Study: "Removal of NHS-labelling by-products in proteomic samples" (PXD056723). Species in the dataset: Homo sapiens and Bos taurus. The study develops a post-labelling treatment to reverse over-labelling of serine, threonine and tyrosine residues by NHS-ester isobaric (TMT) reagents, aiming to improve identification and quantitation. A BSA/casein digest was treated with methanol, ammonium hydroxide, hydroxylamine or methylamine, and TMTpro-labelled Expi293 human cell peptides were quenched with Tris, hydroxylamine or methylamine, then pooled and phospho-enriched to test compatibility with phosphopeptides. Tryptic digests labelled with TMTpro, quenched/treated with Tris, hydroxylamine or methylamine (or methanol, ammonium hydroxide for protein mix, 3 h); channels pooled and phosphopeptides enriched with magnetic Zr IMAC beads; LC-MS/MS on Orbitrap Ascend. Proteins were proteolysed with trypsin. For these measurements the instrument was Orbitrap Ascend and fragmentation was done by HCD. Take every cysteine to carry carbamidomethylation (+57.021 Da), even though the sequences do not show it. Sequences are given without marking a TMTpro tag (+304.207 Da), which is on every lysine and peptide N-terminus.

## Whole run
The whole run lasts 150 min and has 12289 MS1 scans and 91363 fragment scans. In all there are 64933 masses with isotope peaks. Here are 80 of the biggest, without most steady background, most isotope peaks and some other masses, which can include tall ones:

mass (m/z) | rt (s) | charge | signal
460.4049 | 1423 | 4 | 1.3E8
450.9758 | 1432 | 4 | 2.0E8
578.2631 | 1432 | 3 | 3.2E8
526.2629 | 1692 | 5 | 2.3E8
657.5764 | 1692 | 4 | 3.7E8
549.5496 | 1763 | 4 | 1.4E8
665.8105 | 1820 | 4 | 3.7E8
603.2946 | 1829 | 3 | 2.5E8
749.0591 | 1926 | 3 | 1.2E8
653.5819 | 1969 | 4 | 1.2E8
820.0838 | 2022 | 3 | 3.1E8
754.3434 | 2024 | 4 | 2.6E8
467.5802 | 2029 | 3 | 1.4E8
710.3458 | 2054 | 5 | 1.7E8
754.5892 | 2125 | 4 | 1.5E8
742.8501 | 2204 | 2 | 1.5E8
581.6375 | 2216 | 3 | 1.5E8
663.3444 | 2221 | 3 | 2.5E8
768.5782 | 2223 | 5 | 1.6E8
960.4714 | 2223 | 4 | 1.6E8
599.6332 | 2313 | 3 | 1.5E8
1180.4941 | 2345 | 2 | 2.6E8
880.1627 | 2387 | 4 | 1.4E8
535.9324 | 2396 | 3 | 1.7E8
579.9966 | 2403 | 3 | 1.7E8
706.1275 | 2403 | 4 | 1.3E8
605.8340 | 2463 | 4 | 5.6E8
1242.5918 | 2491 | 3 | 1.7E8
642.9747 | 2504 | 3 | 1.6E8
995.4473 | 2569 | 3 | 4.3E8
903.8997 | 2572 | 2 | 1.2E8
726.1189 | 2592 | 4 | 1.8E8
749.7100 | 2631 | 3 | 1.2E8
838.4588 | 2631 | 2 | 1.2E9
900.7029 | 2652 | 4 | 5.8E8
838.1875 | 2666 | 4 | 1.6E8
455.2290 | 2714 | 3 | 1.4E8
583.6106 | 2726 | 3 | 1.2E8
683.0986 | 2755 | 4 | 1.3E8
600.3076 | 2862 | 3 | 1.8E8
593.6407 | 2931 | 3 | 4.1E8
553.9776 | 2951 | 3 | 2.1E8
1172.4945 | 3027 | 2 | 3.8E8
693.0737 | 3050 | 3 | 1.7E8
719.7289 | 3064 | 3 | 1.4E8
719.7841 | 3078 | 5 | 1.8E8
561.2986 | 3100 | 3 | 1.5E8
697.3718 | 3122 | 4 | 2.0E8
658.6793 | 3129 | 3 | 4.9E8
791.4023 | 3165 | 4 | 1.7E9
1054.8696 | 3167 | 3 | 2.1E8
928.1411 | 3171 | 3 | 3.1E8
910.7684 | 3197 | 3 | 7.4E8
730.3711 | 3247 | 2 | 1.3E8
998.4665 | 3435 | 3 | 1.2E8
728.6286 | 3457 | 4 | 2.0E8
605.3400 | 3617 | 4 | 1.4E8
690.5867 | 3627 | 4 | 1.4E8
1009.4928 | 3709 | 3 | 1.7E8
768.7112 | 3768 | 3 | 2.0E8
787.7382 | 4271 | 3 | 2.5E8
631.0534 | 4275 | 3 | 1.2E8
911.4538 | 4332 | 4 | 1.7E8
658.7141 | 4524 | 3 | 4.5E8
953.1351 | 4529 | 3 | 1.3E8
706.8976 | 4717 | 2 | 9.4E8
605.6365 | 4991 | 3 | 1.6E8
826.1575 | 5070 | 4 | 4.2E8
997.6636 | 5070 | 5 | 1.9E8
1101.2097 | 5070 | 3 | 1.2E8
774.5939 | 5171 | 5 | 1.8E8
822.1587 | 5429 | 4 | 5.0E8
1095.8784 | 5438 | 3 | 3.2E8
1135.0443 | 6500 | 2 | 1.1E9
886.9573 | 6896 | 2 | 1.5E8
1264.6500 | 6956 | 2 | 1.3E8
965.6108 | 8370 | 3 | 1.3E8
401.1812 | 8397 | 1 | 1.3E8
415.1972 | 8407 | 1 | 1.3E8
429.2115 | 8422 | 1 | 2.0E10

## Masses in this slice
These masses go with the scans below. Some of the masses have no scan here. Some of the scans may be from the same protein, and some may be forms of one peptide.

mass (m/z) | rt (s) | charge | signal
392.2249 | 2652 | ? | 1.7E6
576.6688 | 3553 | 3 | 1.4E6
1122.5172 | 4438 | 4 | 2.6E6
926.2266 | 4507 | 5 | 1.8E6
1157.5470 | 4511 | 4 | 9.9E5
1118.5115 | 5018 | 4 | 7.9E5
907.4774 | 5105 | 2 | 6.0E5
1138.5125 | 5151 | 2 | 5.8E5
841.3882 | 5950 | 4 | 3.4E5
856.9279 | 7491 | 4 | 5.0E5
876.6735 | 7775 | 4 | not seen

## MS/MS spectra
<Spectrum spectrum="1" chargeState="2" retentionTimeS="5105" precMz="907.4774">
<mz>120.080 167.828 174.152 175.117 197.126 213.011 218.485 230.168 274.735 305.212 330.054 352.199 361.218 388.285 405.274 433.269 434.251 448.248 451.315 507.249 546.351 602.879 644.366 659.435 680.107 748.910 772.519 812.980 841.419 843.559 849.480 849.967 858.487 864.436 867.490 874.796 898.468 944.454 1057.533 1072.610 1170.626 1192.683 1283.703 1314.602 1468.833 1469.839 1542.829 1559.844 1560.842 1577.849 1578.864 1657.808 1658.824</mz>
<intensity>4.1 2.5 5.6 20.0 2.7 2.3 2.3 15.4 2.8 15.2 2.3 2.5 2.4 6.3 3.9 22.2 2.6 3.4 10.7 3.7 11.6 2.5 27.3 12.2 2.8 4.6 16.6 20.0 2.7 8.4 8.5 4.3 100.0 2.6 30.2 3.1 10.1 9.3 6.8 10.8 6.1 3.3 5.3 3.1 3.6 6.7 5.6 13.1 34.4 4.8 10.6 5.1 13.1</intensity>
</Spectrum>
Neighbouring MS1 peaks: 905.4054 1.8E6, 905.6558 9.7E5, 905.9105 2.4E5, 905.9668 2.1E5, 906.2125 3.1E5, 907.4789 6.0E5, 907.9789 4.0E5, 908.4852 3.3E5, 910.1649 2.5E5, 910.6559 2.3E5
Labelled peaks: 175.117: y1, 361.218: y3, 448.248: y4, 644.366: y6, 433.269: b1, 546.351: b2, 659.435: b3, 772.519: b4, 843.559: b5, 944.454: y9-H3PO4, 1057.533: y10-H3PO4, 1170.626: y11-H3PO4, 1283.703: y12-H3PO4, 1072.610: b7-H3PO4, 405.274: a1, 858.487: precursor-H3PO4 2+, 898.468: precursor-H2O 2+, 197.126: internal-PV, 305.212: tag ion
Top candidate: QILIACS(ph)PVSSVR
Conf.: very strong, 99%
Next best: none in contention

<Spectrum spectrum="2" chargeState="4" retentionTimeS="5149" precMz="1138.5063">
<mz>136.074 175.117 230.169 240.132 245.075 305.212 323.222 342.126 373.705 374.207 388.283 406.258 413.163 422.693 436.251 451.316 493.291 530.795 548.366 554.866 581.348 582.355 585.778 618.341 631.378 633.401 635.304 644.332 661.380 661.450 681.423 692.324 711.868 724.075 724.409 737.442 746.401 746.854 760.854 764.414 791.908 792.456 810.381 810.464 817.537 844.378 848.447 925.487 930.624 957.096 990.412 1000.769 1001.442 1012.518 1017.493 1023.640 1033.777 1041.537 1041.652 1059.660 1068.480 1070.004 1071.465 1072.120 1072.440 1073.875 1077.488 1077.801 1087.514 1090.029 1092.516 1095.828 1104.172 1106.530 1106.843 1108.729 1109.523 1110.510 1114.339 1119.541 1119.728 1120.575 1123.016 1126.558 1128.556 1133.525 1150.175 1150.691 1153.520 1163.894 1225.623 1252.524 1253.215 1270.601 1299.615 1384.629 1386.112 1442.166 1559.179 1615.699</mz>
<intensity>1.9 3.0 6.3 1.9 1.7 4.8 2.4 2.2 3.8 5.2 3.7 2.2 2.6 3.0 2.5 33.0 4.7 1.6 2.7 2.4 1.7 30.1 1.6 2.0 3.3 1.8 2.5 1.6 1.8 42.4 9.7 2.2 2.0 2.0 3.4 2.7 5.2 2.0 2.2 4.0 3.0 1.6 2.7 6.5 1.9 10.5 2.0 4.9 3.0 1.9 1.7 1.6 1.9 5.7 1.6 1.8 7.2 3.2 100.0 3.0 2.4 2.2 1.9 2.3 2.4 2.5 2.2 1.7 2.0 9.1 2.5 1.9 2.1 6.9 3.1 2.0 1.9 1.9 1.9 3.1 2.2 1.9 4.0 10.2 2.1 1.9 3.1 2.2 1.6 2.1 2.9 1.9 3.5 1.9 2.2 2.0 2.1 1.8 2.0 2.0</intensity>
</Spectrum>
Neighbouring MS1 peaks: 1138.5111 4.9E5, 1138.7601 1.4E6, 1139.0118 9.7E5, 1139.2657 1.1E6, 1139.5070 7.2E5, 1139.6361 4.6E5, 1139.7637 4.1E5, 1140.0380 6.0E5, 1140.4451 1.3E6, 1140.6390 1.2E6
Labelled peaks: 451.316: y1, 582.355: y2, 681.423: y3, 810.464: y4, 925.487: y5, 1012.518: y6, 1126.558: y7, 1225.623: y8, 844.378: b4, 422.693: b4 2+, 635.304: b9 2+, 692.324: b10 2+, 760.854: b11 2+, 810.381: b12 2+, 792.456: y4-H2O, 1109.523: y7-NH3, 631.378: b3-H3PO4, 746.401: b4-H3PO4, 373.705: b4-H3PO4 2+, 711.868: b11-H3PO4 2+, 136.074: imm. Y, 305.212: tag ion
Top candidate: RTS(ph)DPSAAVNHVSS(ph)TTSLGENYEDDDLVNSDEVMK
Conf.: very weak, 15%
Next best: RTS(ph)DPSAAVNHVSSTTS(ph)LGENYEDDDLVNSDEVMK, very weak, 15%; RTS(ph)DPSAAVNHVS(ph)STTSLGENYEDDDLVNSDEVMK, very weak, 15%; RT(ph)SDPSAAVNHVSS(ph)TTSLGENYEDDDLVNSDEVMK, very weak, 10%; another sequence or form, weak, 45%
The site of the modification is ambiguous.

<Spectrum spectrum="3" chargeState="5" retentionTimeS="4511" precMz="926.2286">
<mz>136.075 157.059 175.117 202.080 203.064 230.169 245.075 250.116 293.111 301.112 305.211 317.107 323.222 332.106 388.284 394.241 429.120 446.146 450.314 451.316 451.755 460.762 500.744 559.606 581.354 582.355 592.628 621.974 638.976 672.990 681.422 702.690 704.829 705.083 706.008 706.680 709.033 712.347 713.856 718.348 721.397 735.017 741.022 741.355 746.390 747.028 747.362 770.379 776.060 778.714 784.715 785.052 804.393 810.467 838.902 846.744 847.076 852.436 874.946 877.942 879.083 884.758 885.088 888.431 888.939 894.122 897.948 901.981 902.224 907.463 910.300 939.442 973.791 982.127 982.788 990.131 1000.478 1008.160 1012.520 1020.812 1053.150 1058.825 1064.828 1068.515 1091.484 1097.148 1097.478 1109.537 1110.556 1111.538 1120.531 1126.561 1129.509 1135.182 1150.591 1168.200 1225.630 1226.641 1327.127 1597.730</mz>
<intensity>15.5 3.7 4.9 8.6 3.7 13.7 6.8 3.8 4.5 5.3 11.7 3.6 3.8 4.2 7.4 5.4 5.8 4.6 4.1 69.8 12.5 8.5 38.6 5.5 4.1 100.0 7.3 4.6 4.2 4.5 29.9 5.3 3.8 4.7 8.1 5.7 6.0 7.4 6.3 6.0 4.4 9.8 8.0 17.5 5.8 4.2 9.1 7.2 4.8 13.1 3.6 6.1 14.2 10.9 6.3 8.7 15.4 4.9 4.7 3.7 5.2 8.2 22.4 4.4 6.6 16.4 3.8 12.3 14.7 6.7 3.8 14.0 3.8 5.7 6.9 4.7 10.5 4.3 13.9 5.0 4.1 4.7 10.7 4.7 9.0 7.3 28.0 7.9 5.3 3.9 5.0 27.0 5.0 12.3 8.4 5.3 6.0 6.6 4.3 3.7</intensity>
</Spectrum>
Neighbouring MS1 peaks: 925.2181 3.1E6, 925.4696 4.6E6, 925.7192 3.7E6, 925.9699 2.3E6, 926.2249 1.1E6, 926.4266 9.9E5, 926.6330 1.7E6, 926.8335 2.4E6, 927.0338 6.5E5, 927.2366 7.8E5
Labelled peaks: 451.316: y1, 582.355: y2, 681.422: y3, 810.467: y4, 1012.520: y6, 1126.561: y7, 1225.630: y8, 1000.478: b5, 500.744: b5 2+, 770.379: b11 2+, 838.902: b12 2+, 559.606: b12 3+, 888.431: b13 2+, 592.628: b13 3+, 747.028: b18 3+, 784.715: b19 3+, 846.744: b21 3+, 884.758: b22 3+, 982.127: b24 3+, 1097.148: b27 3+, 1109.537: y7-NH3, 1129.509: y17-H2O 2+, 394.241: b4-H3PO4 2+, 451.755: b5-H3PO4 2+, 721.397: b11-H3PO4 2+, 202.080: internal-NS, 203.064: internal-SD, 245.075: internal-ED, 293.111: internal-YE, 301.112: internal-GEN, 317.107: internal-NSD, 332.106: internal-SDE, 446.146: internal-NSDE, 136.075: imm. Y, 305.211: tag ion, 747.362: b18 3+ isotope, 785.052: b19 3+ isotope, 847.076: b21 3+ isotope, 885.088: b22 3+ isotope, 888.939: b13 2+ isotope, 1226.641: y8 isotope
Top candidate: RRTS(ph)DPSAAVNHVSSTTSLGENYEDDDLVNSDEVMK
Conf.: moderate, 70%
Next best: RRT(ph)SDPSAAVNHVSSTTSLGENYEDDDLVNSDEVMK, very weak, 30%
The site of the modification is ambiguous.

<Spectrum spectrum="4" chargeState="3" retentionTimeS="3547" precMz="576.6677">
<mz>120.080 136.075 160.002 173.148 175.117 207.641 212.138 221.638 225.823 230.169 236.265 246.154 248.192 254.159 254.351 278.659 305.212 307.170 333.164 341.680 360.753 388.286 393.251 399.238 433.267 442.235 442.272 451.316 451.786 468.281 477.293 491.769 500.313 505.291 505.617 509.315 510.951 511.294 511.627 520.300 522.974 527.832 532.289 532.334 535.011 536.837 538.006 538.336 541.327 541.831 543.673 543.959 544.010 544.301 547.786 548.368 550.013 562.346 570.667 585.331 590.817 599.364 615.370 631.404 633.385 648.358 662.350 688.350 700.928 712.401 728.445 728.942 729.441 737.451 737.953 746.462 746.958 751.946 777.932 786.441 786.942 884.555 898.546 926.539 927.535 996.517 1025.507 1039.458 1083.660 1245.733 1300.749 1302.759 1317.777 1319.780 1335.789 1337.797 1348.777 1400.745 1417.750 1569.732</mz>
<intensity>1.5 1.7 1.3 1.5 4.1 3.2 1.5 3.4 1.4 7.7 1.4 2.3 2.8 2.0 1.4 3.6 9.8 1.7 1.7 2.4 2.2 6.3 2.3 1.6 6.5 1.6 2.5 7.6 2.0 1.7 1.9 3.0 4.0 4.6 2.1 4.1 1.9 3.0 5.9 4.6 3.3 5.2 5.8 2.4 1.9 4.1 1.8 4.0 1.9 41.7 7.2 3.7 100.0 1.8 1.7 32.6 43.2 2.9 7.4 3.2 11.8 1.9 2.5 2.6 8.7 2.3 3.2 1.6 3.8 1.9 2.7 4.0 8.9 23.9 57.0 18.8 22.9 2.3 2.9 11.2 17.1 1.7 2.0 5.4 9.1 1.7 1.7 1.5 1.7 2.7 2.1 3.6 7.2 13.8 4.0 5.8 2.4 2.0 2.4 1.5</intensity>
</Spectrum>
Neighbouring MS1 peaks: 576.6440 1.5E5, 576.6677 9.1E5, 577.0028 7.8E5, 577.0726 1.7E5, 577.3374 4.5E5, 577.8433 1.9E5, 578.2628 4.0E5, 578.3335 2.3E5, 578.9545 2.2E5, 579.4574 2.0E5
Labelled peaks: 451.316: y1, 548.368: y2, 491.769: y5 2+, 433.267: b1, 520.300: b2, 633.385: b3, 746.462: b4, 500.313: b6 2+, 590.817: b7 2+, 631.404: y3-H3PO4, 884.555: y5-H3PO4, 615.370: b3-H2O, 729.441: b4-NH3, 541.831: b7-H3PO4 2+, 544.010: precursor-H3PO4 3+, 570.667: precursor-H2O 3+, 305.212: tag ion
Top candidate: QSLIPRT(ph)PK
Conf.: very strong, 99%
Next best: none in contention

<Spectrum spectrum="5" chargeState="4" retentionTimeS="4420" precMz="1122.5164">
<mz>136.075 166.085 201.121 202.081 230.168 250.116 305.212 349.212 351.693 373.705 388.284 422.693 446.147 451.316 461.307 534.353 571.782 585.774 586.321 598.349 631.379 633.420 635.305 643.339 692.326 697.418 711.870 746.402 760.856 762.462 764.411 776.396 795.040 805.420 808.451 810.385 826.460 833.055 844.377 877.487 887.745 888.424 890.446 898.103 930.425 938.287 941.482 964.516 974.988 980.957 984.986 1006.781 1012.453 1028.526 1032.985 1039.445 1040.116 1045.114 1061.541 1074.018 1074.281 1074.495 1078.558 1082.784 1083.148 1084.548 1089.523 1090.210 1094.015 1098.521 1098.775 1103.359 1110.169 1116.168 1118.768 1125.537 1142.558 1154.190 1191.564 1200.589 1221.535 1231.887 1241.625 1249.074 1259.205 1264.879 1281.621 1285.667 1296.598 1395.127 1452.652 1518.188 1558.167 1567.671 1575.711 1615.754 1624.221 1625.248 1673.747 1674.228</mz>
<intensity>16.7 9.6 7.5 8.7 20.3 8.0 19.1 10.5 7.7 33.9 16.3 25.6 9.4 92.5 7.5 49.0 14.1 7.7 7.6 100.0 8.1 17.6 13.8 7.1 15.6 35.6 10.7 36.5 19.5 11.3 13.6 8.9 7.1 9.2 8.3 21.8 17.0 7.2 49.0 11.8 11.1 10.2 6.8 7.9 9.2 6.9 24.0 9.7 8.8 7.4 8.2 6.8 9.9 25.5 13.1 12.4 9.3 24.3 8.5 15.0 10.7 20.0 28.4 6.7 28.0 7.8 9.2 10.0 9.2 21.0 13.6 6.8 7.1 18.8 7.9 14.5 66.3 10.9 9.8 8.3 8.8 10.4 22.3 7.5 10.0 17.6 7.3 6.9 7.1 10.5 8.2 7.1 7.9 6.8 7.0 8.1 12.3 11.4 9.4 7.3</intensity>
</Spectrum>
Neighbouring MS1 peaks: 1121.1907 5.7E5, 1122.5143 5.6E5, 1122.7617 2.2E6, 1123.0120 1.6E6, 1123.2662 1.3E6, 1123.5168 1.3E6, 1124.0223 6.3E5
Labelled peaks: 451.316: y1, 598.349: y2, 697.418: y3, 349.212: y3 2+, 826.460: y4, 941.482: y5, 1142.558: y7, 571.782: y7 2+, 1241.625: y8, 461.307: b1, 844.377: b4, 422.693: b4 2+, 585.774: b8 2+, 635.305: b9 2+, 692.326: b10 2+, 760.856: b11 2+, 810.385: b12 2+, 1098.521: b18 2+, 1191.564: b20 2+, 1045.114: b26 3+, 534.353: y2-CH4SO, 633.420: y3-CH4SO, 762.462: y4-CH4SO, 808.451: y4-H2O, 877.487: y5-CH4SO, 964.516: y6-CH4SO, 1078.558: y7-CH4SO, 1125.537: y7-NH3, 631.379: b3-H3PO4, 746.402: b4-H3PO4, 373.705: b4-H3PO4 2+, 586.321: b9-H3PO4 2+, 1285.667: b10-H3PO4, 643.339: b10-H3PO4 2+, 711.870: b11-H3PO4 2+, 1032.985: b17-H2O 2+, 1089.523: b18-H2O 2+, 1518.188: b26-H3PO4 2+, 1558.167: b26-H2O 2+, 201.121: internal-SL, 202.081: internal-NS, 446.147: internal-NSDE, 136.075: imm. Y, 305.212: tag ion
Top candidate: RTS(ph)DPSAAVNHVSSTTSLGENYEDDDLVNSDEVM(ox)K
Conf.: moderate, 65%
Next best: RT(ph)SDPSAAVNHVSSTTSLGENYEDDDLVNSDEVM(ox)K, very weak, 30%
The site of the modification is ambiguous.

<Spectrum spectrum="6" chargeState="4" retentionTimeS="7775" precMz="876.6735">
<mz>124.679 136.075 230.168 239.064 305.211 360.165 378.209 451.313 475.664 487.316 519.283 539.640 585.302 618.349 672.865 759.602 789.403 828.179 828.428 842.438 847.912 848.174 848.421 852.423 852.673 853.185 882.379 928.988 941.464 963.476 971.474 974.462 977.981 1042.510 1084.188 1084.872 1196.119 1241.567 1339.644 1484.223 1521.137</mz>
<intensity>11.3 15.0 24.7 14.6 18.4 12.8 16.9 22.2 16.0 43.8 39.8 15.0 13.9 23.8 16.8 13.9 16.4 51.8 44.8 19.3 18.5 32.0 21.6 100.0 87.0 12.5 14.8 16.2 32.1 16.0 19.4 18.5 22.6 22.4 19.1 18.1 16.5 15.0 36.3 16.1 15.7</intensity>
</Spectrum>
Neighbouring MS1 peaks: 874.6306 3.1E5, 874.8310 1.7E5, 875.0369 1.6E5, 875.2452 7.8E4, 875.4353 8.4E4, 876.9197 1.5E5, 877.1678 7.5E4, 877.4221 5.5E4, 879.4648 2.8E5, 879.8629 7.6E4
Labelled peaks: 519.283: y5, 618.349: y6, 378.209: y7 2+, 842.438: y8, 971.474: y9, 1042.510: y10, 941.464: y22 3+, 585.302: b2, 672.865: b6 2+, 848.421: b9 2+, 1339.644: y13-H3PO4, 487.316: b2-H3PO4, 789.403: b8-NH3 2+, 1484.223: b20-H2O 2+, 136.075: imm. Y, 305.211: tag ion
Top candidate: VT(ph)PTKESYTEEIVS(ph)EAESHVSGISR
Conf.: moderate, 75%
Next best: another sequence or form, very weak, 25%

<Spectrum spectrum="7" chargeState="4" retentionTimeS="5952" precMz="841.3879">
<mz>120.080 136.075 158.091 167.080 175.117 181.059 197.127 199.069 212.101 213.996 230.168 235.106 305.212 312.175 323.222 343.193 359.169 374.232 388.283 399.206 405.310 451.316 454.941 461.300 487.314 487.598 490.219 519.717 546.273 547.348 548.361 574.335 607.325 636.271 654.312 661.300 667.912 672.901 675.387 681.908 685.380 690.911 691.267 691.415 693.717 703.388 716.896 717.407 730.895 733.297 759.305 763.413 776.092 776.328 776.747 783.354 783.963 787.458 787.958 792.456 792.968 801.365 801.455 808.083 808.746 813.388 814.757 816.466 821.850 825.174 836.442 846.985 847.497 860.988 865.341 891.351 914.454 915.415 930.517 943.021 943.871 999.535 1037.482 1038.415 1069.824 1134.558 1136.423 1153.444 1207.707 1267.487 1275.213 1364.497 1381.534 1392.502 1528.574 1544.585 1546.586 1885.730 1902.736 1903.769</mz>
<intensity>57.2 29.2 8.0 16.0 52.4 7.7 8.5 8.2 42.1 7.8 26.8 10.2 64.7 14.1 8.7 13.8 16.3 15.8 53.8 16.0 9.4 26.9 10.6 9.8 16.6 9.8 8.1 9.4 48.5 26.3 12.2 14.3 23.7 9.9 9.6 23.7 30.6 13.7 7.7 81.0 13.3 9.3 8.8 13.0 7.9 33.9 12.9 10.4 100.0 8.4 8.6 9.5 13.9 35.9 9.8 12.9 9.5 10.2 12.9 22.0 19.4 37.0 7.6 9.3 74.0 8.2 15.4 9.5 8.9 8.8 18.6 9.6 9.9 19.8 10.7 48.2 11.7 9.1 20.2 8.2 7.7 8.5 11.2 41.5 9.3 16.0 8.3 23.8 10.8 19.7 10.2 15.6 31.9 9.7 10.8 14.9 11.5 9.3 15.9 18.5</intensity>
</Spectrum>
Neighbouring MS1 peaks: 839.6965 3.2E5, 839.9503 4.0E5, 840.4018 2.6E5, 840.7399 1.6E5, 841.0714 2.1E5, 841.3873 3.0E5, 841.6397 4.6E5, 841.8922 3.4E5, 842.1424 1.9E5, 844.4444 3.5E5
Labelled peaks: 175.117: y1, 312.175: y2, 399.206: y3, 546.273: y4, 661.300: y5, 776.328: y6, 891.351: y7, 1038.415: y8, 519.717: y8 2+, 1153.444: y9, 1267.487: y10, 1381.534: y11, 691.267: y11 2+, 1544.585: y12, 1902.736: y15, 801.365: b4, 914.454: b5, 730.895: b7 2+, 836.442: b9 2+, 158.091: y1-NH3, 759.305: y6-NH3, 1136.423: y9-NH3, 1364.497: y11-NH3, 1885.730: y15-NH3, 487.314: b2-H3PO4, 654.312: b3-H2O, 703.388: b4-H3PO4, 783.354: b4-H2O, 816.466: b5-H3PO4, 930.517: b6-H3PO4, 681.908: b7-H3PO4 2+, 787.458: b9-H3PO4 2+, 860.988: b10-H3PO4 2+, 999.535: b12-H3PO4 2+, 212.101: internal-PN, 235.106: internal-FS, 359.169: internal-PNF, 547.348: internal-NK, 636.271: internal-PNFYN, 120.080: imm. F, 136.075: imm. Y, 305.212: tag ion, 787.958: b9-H3PO4 2+ isotope
Top candidate: S(ph)LSEINKPNFYNNDFDDDFSHR
Conf.: very strong, 99%
Next best: none in contention

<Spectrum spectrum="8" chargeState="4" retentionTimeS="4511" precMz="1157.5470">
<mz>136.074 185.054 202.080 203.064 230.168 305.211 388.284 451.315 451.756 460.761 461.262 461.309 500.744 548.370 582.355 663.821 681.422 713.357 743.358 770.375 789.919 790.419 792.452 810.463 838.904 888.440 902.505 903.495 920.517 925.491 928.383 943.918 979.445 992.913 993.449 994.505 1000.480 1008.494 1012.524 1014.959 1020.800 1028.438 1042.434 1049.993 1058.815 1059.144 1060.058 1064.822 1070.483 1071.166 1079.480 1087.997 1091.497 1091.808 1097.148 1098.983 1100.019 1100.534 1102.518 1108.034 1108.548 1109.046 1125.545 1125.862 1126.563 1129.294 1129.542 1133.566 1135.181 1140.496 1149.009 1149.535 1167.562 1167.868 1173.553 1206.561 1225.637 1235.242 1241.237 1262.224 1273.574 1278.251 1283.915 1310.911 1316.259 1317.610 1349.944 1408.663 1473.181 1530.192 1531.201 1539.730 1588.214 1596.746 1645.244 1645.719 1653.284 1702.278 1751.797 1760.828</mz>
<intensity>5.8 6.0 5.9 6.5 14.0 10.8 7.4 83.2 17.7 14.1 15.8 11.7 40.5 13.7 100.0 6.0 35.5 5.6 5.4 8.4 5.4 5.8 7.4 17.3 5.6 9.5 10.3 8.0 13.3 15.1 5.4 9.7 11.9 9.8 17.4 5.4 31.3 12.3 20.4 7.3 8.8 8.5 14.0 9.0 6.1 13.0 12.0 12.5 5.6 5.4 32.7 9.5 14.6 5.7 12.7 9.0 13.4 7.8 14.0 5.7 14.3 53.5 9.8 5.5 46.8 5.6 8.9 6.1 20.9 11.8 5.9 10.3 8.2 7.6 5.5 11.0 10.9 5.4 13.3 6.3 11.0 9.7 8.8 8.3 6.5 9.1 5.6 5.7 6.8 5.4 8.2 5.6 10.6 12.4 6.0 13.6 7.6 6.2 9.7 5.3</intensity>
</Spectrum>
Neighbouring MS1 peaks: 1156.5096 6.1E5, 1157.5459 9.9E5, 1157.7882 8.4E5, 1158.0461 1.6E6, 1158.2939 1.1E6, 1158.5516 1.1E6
Labelled peaks: 451.315: y1, 582.355: y2, 681.422: y3, 810.463: y4, 925.491: y5, 1012.524: y6, 1126.563: y7, 1225.637: y8, 461.309: b1, 1000.480: b5, 500.744: b5 2+, 663.821: b9 2+, 713.357: b10 2+, 1539.730: b11, 770.375: b11 2+, 838.904: b12 2+, 888.440: b13 2+, 1530.192: b25 2+, 1058.815: b26 3+, 1097.148: b27 3+, 1167.868: b29 3+, 1316.259: b33 3+, 792.452: y4-H2O, 994.505: y6-H2O, 1108.548: y7-H2O, 979.445: y14-H2O 2+, 902.505: b5-H3PO4, 451.756: b5-H3PO4 2+, 1408.663: b10-NH3, 789.919: b12-H3PO4 2+, 1167.562: b19-H2O 2+, 1317.610: b22-H2O 2+, 185.054: internal-SD-H2O, 202.080: internal-NS, 203.064: internal-SD, 136.074: imm. Y, 305.211: tag ion, 790.419: b12-H3PO4 2+ isotope, 1059.144: b26 3+ isotope
Top candidate: RRTS(ph)DPSAAVNHVSSTTSLGENYEDDDLVNSDEVMK
Conf.: very weak, 35%
Next best: RRTSDPS(ph)AAVNHVSSTTSLGENYEDDDLVNSDEVMK, very weak, 35%; RRT(ph)SDPSAAVNHVSSTTSLGENYEDDDLVNSDEVMK, very weak, 25%
The site of the modification is ambiguous.

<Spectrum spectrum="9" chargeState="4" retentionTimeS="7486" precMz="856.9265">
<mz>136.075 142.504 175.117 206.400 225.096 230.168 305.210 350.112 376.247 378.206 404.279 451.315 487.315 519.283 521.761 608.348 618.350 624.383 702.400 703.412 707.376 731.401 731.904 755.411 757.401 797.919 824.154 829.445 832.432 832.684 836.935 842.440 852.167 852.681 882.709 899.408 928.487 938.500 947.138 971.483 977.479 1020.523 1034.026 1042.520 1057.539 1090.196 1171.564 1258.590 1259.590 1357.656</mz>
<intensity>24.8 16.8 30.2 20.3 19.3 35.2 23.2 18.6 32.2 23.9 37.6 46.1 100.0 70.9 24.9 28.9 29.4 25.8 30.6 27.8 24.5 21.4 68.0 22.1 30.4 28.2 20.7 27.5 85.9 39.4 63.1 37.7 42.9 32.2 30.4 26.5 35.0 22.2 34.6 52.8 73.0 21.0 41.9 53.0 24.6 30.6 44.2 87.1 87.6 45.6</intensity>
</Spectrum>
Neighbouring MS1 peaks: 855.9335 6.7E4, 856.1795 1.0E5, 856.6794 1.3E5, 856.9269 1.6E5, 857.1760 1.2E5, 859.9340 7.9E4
Labelled peaks: 175.117: y1, 519.283: y5, 618.350: y6, 755.411: y7, 378.206: y7 2+, 842.440: y8, 971.483: y9, 1042.520: y10, 521.761: y10 2+, 1171.564: y11, 1258.590: y12, 1357.656: y13, 947.138: y23 3+, 404.279: b1, 608.348: b5 2+, 797.919: b8 2+, 977.479: b11 2+, 1034.026: b12 2+, 487.315: b2-H3PO4, 707.376: b7-H2O 2+, 928.487: b11-H3PO4 2+, 852.167: precursor-H2O 4+, 225.096: internal-SH, 136.075: imm. Y, 305.210: tag ion, 1259.590: y12 isotope
Top candidate: VT(ph)PTKESYTEEIVSEAESHVSGISR isolated at M+1
Conf.: strong, 95%
Next best: none in contention

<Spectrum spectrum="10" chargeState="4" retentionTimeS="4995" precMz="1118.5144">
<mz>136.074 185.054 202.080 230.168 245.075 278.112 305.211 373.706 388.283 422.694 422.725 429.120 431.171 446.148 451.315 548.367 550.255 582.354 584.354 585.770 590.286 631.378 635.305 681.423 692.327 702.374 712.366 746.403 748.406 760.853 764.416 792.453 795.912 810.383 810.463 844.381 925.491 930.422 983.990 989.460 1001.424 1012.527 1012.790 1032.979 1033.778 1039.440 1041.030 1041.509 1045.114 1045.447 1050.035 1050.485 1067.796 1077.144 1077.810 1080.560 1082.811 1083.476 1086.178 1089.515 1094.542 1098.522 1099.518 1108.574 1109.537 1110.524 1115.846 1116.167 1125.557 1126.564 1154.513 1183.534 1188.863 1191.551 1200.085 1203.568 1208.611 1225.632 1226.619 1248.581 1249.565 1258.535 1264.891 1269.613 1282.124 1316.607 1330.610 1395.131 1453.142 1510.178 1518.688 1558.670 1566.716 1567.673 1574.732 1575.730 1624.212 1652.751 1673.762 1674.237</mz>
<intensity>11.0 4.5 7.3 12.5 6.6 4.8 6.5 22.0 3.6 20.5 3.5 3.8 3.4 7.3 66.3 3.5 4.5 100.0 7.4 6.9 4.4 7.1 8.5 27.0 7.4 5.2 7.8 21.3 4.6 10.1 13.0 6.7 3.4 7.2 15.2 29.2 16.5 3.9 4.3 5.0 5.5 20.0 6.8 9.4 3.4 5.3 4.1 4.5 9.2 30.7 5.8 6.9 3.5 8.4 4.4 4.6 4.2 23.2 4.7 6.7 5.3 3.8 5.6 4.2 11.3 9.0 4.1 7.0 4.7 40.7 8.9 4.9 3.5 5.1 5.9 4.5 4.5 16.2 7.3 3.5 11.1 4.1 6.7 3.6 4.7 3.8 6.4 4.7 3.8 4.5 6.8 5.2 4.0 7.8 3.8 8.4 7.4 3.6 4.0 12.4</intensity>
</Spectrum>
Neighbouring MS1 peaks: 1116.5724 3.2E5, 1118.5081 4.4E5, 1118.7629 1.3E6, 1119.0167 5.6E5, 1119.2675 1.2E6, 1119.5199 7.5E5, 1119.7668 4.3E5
Labelled peaks: 451.315: y1, 582.354: y2, 681.423: y3, 810.463: y4, 925.491: y5, 1012.527: y6, 1126.564: y7, 1225.632: y8, 844.381: b4, 422.694: b4 2+, 550.255: b7 2+, 585.770: b8 2+, 1269.613: b9, 635.305: b9 2+, 692.327: b10 2+, 760.853: b11 2+, 810.383: b12 2+, 1098.522: b18 2+, 1191.551: b20 2+, 1248.581: b21 2+, 1045.114: b26 3+, 1082.811: b27 3+, 792.453: y4-H2O, 1109.537: y7-NH3, 1208.611: y8-NH3, 1330.610: y21-H2O 2+, 631.378: b3-H3PO4, 746.403: b4-H3PO4, 373.706: b4-H3PO4 2+, 989.460: b16-H2O 2+, 1032.979: b17-H2O 2+, 1089.515: b18-H2O 2+, 1558.670: b26-NH3 2+, 1574.732: b27-H3PO4 2+, 202.080: internal-NS, 245.075: internal-ED, 278.112: internal-NY, 431.171: internal-SDEV, 446.148: internal-NSDE, 136.074: imm. Y, 305.211: tag ion, 1045.447: b26 3+ isotope
Top candidate: RTS(ph)DPSAAVNHVSSTTSLGENYEDDDLVNSDEVMK
Conf.: moderate, 65%
Next best: RT(ph)SDPSAAVNHVSSTTSLGENYEDDDLVNSDEVMK, very weak, 35%
The site of the modification is ambiguous.

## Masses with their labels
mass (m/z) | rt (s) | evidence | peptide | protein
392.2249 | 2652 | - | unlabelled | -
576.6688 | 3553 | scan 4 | QSLIPRT(ph)PK | DNTTIP2
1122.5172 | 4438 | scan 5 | RTS(ph)DPSAAVNHVSSTTSLGENYEDDDLVNSDEVM(ox)K (site uncertain) | ATL2
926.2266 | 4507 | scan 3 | RRTS(ph)DPSAAVNHVSSTTSLGENYEDDDLVNSDEVMK (site uncertain) | ATL2
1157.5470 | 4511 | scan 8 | RRTS(ph)DPSAAVNHVSSTTSLGENYEDDDLVNSDEVMK (site uncertain) | ATL2
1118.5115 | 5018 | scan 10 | RTS(ph)DPSAAVNHVSSTTSLGENYEDDDLVNSDEVMK (site uncertain) | ATL2
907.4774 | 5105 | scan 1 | QILIACS(ph)PVSSVR | DNTTIP2
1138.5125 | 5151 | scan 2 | RTS(ph)DPSAAVNHVSS(ph)TTSLGENYEDDDLVNSDEVMK (only a guess) | ATL2, if the peptide is right
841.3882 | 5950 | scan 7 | S(ph)LSEINKPNFYNNDFDDDFSHR | DNTTIP2
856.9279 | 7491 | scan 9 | VT(ph)PTKESYTEEIVSEAESHVSGISR isolated at M+1 | DNTTIP2
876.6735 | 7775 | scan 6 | VT(ph)PTKESYTEEIVS(ph)EAESHVSGISR (uncertain) | DNTTIP2, if the peptide is right

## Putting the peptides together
- Scans 1, 4, 7 and 9: 4 peptides of Deoxynucleotidyltransferase terminal-interacting protein 2 (DNTTIP2, Q5QJE6). These scans cover residues 55-63, 111-123, 128-152 and 251-272 of its 756 residues. Scan 6 may belong here too.
- Scans 3, 5, 8 and 10: 2 peptides of Atlastin-2 (ATL2, Q8NHH9). These scans cover residues 21-56 of its 583 residues. Scan 2 may belong here too.